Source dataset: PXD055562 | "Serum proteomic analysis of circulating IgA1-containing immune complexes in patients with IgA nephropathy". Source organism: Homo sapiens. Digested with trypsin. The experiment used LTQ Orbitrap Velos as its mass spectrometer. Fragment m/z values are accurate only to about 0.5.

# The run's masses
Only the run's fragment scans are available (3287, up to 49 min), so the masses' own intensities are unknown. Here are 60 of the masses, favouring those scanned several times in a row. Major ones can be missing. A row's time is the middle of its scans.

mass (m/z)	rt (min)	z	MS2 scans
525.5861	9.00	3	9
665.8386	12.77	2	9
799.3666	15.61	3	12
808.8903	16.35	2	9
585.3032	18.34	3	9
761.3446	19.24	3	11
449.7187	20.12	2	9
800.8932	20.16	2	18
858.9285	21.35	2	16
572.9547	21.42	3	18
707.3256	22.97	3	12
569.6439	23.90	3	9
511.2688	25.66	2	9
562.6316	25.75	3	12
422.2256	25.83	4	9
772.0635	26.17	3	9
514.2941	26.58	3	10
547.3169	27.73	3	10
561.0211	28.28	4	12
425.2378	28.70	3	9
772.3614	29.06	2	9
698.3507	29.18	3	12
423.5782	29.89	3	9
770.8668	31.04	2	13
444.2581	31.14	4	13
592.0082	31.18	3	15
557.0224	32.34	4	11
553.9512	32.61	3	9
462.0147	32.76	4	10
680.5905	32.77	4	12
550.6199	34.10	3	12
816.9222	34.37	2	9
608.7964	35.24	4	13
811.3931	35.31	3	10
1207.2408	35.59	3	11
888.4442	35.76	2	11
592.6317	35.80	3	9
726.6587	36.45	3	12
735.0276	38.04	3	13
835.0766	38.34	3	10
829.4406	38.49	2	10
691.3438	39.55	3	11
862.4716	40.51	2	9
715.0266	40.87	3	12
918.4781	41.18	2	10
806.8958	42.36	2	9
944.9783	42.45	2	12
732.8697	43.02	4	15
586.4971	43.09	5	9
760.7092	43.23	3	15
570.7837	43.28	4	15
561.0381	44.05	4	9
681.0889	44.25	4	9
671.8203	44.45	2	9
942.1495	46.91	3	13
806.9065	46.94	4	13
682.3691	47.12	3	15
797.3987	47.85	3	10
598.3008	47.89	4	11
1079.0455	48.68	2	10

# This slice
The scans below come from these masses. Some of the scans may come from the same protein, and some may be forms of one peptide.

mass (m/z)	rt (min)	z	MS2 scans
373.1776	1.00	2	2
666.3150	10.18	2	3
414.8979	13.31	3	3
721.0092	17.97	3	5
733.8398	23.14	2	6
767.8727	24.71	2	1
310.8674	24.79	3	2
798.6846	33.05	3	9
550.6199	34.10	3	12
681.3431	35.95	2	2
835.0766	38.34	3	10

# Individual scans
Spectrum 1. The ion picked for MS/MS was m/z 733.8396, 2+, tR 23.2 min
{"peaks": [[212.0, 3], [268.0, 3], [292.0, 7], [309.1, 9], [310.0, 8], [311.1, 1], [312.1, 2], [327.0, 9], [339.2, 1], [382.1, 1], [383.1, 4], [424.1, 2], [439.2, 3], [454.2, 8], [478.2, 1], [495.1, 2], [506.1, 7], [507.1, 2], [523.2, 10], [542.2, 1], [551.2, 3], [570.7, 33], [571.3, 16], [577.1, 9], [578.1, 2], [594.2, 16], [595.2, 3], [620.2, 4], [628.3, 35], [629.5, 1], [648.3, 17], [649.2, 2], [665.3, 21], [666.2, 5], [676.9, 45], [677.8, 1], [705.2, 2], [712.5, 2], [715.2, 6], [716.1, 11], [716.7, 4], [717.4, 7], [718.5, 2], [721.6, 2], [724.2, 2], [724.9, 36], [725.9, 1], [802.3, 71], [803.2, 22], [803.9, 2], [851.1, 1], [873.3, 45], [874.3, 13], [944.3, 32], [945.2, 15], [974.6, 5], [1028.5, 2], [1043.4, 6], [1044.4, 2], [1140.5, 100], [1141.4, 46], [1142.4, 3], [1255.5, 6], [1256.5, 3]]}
Shortlist:
1. NPDPVAAPYCYTR: 0.99
Protein: Apolipoprotein(a) (LPA, P08519)
Fragment ions:
212.0 → b2
309.1 → b3-H2O
327.0 → b3
424.1 → b4
439.2 → y3
506.1 → b5-NH3
507.1 → b5-NH3 13C
523.2 → b5
542.2 → y4
570.7 → y10++
577.1 → b6-NH3
578.1 → b6-NH3 13C
594.2 → b6
595.2 → b6 13C
628.3 → y11++
648.3 → b7-NH3
649.2 → b7-NH3 13C
665.3 → b7
666.2 → b7 13C
676.9 → y12++
705.2 → y5
724.9 → p-H2O++
802.3 → y6
803.2 → y6 13C
873.3 → y7
874.3 → y7 13C
944.3 → y8
945.2 → y8 13C
1043.4 → y9
1044.4 → y9 13C
1140.5 → y10
1141.4 → y10 13C
1255.5 → y11
1256.5 → y11 13C

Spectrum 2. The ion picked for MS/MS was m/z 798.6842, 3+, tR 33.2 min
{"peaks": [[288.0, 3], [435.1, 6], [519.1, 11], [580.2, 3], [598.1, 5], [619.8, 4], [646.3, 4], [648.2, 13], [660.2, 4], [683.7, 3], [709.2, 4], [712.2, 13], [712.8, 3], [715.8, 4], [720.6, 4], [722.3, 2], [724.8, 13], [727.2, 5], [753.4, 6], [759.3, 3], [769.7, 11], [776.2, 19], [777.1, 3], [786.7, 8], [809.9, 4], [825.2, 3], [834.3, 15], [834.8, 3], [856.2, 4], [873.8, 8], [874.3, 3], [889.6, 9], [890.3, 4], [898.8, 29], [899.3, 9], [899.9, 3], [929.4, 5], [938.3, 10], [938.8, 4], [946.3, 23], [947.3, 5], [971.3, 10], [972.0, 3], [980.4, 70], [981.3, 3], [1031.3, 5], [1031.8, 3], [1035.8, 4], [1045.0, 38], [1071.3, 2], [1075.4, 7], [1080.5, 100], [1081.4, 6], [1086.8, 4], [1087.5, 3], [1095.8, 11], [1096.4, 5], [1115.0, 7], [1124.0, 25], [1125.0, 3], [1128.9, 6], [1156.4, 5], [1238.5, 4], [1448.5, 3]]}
Shortlist:
1. FSAEYEEDGKYEGLQEWEGK: 0.99
Protein: Apolipoprotein B-100 (APOB, P04114)
Fragment ions:
288.0 → b3-H2O
435.1 → b4
519.1 → y4
580.2 → b5-H2O
598.1 → b5
619.8 → y10++
648.2 → y5
660.2 → b11++
683.7 → y11++
709.2 → b6-H2O
712.2 → y12++
724.8 → b12++
727.2 → b6
753.4 → b13++
759.3 → y6-NH3
769.7 → y13++
776.2 → y6
777.1 → y6 13C
809.9 → b14++
834.3 → y14++
856.2 → b7
873.8 → b15++
898.8 → y15++
938.3 → b16++
946.3 → y8
947.3 → y8 13C
971.3 → b8
980.4 → y16++
1031.3 → b17++
1045.0 → y17++
1075.4 → y9
1080.5 → y18++
1095.8 → b18++
1124.0 → y19++
1156.4 → b10
1238.5 → y10
1448.5 → b12

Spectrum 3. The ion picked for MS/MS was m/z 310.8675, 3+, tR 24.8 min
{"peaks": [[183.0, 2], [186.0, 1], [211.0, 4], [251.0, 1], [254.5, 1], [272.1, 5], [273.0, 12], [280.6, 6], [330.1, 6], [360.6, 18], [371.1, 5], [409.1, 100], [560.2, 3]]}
Shortlist:
1. LPVLHVPR: 0.99
Protein: Apolipoprotein B-100 (APOB, P04114)
Fragment ions:
211.0 → b2
272.1 → y2
273.0 → y7+++
280.6 → b5++
330.1 → b6++
360.6 → y6++
371.1 → y3
409.1 → y7++
560.2 → b5

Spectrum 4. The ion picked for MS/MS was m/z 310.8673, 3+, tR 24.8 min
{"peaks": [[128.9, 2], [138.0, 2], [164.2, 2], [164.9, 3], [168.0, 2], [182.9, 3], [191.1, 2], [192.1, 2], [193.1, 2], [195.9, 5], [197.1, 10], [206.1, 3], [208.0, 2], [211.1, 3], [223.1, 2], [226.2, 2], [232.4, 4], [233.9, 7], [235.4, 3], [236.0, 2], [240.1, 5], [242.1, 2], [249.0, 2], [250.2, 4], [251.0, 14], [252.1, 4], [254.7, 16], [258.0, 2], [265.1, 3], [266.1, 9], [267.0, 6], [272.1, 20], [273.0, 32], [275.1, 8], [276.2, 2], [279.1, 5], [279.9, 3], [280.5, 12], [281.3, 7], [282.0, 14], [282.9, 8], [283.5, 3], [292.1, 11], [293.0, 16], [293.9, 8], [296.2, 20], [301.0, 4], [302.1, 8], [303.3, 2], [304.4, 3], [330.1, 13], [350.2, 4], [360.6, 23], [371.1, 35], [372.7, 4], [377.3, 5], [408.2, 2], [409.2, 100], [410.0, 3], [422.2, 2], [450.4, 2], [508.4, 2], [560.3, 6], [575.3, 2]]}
The same precursor as scan 3 and at about the same time. The peaks in common include that scan's b5, b5++, b6++, y2, y3, y6++, y7++ and y7+++.
Shortlist:
1. LPVLHVPR: 0.98
Protein: Apolipoprotein B-100 (APOB, P04114)
Fragment ions:
211.1 → b2
254.7 → y4++
272.1 → y2
273.0 → y7+++
280.5 → b5++
282.0 → a3
292.1 → b3-H2O
330.1 → b6++
360.6 → y6++
371.1 → y3
409.2 → y7++
560.3 → b5

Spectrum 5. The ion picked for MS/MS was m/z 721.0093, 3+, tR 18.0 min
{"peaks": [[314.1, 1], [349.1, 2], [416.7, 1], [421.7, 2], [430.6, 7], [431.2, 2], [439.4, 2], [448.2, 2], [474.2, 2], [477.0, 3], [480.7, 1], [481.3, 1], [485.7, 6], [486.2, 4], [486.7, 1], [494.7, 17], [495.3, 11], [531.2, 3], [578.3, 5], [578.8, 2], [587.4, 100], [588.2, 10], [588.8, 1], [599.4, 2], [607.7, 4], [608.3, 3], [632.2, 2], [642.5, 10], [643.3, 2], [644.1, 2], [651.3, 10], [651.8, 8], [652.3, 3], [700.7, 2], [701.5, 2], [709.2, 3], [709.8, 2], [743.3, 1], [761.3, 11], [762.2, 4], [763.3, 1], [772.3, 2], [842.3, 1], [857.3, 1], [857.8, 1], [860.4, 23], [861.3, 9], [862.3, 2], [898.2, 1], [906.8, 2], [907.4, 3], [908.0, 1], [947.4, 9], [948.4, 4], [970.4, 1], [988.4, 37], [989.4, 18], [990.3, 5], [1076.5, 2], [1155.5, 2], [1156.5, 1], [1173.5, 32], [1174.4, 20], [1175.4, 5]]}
Shortlist: none found

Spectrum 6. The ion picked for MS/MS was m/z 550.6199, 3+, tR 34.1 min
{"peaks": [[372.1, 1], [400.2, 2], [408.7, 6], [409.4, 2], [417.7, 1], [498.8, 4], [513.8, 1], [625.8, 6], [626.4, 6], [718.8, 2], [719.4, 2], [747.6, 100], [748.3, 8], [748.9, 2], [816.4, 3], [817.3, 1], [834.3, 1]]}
Shortlist:
1. GVGWSHPLPQCEIVK: 0.90
Protein: C4b-binding protein alpha chain (C4BPA, P04003)
Fragment ions:
400.2 → b4
498.8 → y13+++
625.8 → y11++
718.8 → y12++
719.4 → y6
747.6 → y13++
834.3 → b8

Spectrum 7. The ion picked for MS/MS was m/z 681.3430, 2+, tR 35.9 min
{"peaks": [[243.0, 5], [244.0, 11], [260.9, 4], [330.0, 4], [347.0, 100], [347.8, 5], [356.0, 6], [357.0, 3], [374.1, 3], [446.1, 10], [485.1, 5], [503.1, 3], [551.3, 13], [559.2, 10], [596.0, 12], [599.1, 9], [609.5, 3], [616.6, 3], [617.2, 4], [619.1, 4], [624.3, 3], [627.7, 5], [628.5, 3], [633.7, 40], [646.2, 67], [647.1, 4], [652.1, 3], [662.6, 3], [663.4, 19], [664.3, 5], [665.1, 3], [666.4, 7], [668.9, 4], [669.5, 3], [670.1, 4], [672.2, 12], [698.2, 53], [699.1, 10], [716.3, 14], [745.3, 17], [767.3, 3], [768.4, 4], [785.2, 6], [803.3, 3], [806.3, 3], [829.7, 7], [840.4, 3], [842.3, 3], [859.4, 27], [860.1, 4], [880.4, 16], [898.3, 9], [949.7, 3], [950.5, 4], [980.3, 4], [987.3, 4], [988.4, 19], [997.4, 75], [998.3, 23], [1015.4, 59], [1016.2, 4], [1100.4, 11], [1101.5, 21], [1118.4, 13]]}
Shortlist:
1. EMLENVSLVCPK: 0.99
Protein: Apolipoprotein B-100 (APOB, P04114)
Fragment ions:
243.0 → b2-H2O
244.0 → y2
260.9 → b2
330.0 → y3-NH3
347.0 → y3
356.0 → b3-H2O
374.1 → b3
446.1 → y4
485.1 → b4-H2O
503.1 → b4
551.3 → y10++
559.2 → y5
599.1 → b5-H2O
617.2 → b5
646.2 → y6
647.1 → y6 13C
672.2 → p-H2O++
698.2 → b6-H2O
699.1 → b6-H2O 13C
716.3 → b6
745.3 → y7
785.2 → b7-H2O
803.3 → b7
842.3 → y8-NH3
859.4 → y8
898.3 → b8-H2O
988.4 → y9
997.4 → b9-H2O
1015.4 → b9
1100.4 → b10-H2O
1101.5 → y10
1118.4 → b10

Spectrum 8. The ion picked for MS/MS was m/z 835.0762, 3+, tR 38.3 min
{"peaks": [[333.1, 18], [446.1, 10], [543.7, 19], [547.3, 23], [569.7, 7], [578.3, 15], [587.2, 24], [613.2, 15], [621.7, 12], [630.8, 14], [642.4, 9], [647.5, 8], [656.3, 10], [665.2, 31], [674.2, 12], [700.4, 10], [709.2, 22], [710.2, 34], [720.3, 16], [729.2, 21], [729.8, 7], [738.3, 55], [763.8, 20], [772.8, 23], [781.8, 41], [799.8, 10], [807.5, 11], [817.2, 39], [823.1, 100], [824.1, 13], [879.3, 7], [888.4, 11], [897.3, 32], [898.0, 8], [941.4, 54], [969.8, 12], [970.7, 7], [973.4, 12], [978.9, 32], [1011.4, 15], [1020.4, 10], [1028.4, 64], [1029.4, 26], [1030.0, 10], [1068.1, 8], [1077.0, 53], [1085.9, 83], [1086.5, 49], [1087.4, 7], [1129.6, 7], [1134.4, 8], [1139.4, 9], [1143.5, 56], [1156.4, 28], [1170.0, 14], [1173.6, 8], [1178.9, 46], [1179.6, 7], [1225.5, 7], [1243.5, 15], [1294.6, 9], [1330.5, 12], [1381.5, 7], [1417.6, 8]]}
Shortlist:
1. GM[Oxidation]TRPLSTLISSSQSCQYTLDAK: 0.99
Protein: Apolipoprotein B-100 (APOB, P04114)
Fragment ions:
333.1 → y3
446.1 → y4
543.7 → b10++
547.3 → y5
578.3 → b11-H2O++
587.2 → b11++
613.2 → y11-H2O++
621.7 → b12-H2O++
630.8 → b12++
674.2 → b13++
700.4 → y13-H2O++
709.2 → y13++
710.2 → y6
738.3 → b14++
772.8 → b15-H2O++
781.8 → b15++
888.4 → b17-H2O++
897.3 → b17++
941.4 → y8
973.4 → b9 or y18++
978.9 → b18++
1011.4 → y9-NH3
1028.4 → y9
1077.0 → b20-H2O++
1085.9 → b20++
1134.4 → b21-H2O++
1139.4 → y10-NH3
1143.5 → b21++
1156.4 → y10
1170.0 → b22-H2O++
1173.6 → b11
1178.9 → b22++
1225.5 → y11-H2O
1243.5 → y11
1330.5 → y12
1417.6 → y13

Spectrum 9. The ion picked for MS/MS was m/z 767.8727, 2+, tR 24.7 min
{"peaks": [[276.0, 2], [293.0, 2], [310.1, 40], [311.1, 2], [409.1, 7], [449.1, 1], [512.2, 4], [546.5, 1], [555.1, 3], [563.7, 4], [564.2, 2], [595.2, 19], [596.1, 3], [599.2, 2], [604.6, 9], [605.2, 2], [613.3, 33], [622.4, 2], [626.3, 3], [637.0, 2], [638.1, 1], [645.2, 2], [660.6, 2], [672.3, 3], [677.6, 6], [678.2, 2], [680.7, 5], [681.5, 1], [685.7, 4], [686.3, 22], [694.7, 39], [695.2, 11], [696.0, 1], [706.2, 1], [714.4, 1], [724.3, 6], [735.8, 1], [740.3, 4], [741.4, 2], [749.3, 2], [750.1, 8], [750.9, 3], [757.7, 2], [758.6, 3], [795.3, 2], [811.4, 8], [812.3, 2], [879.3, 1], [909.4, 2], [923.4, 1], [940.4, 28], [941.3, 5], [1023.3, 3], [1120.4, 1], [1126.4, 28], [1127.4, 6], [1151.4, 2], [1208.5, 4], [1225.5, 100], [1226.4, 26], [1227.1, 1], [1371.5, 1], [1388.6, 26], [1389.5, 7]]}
Shortlist:
1. RNLQNNAEWVYQ: 0.99
Protein: Apolipoprotein B-100 (APOB, P04114)
Fragment ions:
293.0 → y2-NH3
310.1 → y2
409.1 → y3
512.2 → b4
563.7 → b9++
595.2 → y4
596.1 → y4 13C
613.3 → b10++
626.3 → b5
694.7 → b11++
724.3 → y5
740.3 → b6
741.4 → b6 13C
811.4 → b7
812.3 → b7 13C
940.4 → b8
941.3 → b8 13C
1023.3 → y8
1126.4 → b9
1127.4 → b9 13C
1208.5 → b10-NH3
1225.5 → b10
1226.4 → b10 13C
1388.6 → b11
1389.5 → b11 13C

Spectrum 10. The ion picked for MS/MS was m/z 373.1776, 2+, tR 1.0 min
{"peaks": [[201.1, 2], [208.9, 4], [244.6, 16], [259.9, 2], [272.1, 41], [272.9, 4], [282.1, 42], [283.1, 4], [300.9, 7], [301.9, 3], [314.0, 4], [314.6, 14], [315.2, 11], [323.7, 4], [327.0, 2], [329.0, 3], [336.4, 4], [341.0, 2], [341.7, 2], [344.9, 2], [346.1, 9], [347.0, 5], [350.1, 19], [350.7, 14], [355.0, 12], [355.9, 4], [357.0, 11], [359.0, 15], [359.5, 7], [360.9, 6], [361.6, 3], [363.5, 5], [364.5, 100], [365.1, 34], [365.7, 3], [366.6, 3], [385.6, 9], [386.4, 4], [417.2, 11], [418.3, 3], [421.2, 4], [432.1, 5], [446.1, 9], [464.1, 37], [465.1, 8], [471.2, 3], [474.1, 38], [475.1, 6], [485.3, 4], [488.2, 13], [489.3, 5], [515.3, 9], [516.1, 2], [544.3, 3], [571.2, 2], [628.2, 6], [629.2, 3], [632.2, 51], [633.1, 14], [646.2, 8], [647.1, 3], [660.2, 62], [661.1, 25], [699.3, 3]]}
Shortlist:
1. MGPMGPR: 0.75
Protein: Collagen alpha-1(II) chain (COL2A1, P02458), if the peptide is right
Fragment ions:
272.1 → y2
364.5 → p-H2O++
365.1 → p-NH3++
417.2 → b4
418.3 → b4 13C
446.1 → a5
474.1 → b5
475.1 → b5 13C
571.2 → b6

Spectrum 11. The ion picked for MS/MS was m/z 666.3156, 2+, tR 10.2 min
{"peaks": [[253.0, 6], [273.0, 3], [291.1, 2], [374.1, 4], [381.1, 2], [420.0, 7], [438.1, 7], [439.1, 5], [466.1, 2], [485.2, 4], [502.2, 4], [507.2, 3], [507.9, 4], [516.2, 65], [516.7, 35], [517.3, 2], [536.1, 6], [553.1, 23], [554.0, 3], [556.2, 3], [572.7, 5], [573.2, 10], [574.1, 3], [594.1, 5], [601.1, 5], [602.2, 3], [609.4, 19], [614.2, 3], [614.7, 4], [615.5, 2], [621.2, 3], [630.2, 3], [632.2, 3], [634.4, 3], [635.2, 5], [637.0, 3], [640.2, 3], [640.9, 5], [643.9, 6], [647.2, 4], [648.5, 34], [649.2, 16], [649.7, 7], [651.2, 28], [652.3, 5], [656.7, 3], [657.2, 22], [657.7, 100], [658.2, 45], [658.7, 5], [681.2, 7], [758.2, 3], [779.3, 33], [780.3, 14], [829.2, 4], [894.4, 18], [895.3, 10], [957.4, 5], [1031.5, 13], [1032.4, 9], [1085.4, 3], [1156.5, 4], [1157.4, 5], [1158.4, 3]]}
Shortlist:
1. NWHDKGQQYR: 0.99
Protein: Apolipoprotein L1 (APOL1, O14791)
Fragment ions:
273.0 → a2
420.0 → b3-H2O
438.1 → b3
466.1 → y3
516.2 → y8++
536.1 → b4-NH3
553.1 → b4
554.0 → b4 13C
594.1 → y4
609.4 → y9++
651.2 → y5
652.3 → y5 13C
657.7 → p-H2O++
658.2 → p-NH3++
681.2 → b5
779.3 → y6
780.3 → y6 13C
894.4 → y7
895.3 → y7 13C
1031.5 → y8
1032.4 → y8 13C
1157.4 → b9
1158.4 → b9 13C

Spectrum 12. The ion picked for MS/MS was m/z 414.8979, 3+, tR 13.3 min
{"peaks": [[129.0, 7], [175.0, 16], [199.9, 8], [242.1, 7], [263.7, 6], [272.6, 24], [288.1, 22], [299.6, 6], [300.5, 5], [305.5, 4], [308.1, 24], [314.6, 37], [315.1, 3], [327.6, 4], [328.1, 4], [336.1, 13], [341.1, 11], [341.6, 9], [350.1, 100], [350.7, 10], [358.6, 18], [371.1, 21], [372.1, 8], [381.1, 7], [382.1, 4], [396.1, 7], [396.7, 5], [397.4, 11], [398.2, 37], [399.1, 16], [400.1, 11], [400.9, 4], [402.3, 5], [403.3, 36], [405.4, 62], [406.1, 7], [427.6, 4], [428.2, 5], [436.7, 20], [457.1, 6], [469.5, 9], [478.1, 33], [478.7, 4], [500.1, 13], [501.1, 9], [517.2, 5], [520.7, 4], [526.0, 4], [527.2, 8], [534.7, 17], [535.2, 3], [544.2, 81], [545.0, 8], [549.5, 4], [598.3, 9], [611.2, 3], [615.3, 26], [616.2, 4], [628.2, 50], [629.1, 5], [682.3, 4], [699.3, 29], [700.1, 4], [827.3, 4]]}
Shortlist:
1. SLGLEDPSRLR: 0.95
Protein: DDB1- and CUL4-associated factor 6 (DCAF6, Q58WW2)
Fragment ions:
175.0 → y1
288.1 → y2
308.1 → b6++
314.6 → y5++
371.1 → b4
436.7 → y7++
478.1 → b9++
500.1 → b5
534.7 → b10++
615.3 → b6
616.2 → b6 13C
628.2 → y5
629.1 → y5 13C

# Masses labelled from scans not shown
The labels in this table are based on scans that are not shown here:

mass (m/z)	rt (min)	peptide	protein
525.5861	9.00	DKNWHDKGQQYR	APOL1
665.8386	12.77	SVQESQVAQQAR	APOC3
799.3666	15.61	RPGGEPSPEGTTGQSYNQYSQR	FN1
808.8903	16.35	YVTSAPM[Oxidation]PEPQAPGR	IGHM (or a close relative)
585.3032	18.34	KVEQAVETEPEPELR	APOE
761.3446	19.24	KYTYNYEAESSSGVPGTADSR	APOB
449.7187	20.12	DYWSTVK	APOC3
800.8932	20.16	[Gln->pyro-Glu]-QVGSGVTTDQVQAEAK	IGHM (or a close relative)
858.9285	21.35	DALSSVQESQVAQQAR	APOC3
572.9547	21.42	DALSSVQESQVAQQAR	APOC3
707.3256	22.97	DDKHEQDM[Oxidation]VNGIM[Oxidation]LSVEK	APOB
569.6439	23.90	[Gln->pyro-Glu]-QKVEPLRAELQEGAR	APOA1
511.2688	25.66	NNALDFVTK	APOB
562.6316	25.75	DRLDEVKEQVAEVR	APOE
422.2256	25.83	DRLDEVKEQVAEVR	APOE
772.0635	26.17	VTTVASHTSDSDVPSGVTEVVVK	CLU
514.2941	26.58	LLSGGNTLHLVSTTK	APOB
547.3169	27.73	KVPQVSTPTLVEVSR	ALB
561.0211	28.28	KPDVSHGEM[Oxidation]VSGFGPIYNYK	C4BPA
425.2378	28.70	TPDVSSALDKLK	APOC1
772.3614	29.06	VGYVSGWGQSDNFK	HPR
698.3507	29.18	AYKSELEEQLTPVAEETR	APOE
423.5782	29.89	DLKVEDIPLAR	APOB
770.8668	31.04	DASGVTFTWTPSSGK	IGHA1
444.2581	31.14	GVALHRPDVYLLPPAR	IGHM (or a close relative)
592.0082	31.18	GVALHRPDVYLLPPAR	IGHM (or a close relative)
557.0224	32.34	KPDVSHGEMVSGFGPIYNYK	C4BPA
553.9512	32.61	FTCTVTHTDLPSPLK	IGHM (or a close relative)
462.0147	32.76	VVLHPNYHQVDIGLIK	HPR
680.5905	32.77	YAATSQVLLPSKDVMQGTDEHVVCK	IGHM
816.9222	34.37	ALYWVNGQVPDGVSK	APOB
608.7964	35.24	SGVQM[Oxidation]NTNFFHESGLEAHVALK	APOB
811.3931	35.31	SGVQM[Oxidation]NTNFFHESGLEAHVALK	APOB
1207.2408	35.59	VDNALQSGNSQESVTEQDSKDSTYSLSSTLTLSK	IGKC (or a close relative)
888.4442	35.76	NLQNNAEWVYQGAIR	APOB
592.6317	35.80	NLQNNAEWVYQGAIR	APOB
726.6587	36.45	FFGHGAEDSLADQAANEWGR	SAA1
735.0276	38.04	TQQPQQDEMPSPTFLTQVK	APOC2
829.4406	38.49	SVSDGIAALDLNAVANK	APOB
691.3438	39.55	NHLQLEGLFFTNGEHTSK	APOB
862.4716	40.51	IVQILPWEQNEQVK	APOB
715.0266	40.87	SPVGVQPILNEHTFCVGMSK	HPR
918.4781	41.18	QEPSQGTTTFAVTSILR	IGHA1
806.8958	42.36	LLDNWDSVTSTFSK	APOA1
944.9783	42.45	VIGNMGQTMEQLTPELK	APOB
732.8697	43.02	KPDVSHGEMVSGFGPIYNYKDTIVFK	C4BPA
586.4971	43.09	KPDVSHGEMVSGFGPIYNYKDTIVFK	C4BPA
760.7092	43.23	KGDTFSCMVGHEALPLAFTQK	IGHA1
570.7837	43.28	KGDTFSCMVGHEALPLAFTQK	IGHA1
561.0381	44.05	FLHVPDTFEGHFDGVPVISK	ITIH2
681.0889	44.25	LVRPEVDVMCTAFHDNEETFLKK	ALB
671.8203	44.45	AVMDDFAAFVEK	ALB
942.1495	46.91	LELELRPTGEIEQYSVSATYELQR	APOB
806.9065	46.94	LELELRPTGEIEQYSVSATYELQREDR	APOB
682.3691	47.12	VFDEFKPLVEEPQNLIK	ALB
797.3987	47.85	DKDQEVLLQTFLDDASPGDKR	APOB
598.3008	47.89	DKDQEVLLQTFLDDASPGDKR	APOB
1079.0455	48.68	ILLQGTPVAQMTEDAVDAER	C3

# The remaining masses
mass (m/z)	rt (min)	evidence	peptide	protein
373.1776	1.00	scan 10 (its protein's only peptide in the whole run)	MGPMGPR (uncertain)	COL2A1, if the peptide is right (rests on one peptide)
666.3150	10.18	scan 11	NWHDKGQQYR	APOL1
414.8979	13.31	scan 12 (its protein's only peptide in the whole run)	SLGLEDPSRLR	DCAF6 (rests on one peptide)
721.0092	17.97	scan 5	unknown	-
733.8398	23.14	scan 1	NPDPVAAPYCYTR	LPA
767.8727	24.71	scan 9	RNLQNNAEWVYQ	APOB
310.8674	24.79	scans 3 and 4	LPVLHVPR	APOB
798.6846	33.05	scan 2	FSAEYEEDGKYEGLQEWEGK	APOB
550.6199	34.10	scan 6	GVGWSHPLPQCEIVK	C4BPA
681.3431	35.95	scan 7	EMLENVSLVCPK	APOB
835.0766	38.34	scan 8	GM[Oxidation]TRPLSTLISSSQSCQYTLDAK	APOB

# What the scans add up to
- Scans 2, 3, 4, 7, 8 and 9: 5 peptides of Apolipoprotein B-100 (APOB, P04114). These scans cover residues 30-41, 230-252, 3304-3311, 3954-3973 and 4106-4117 of its 4563 residues.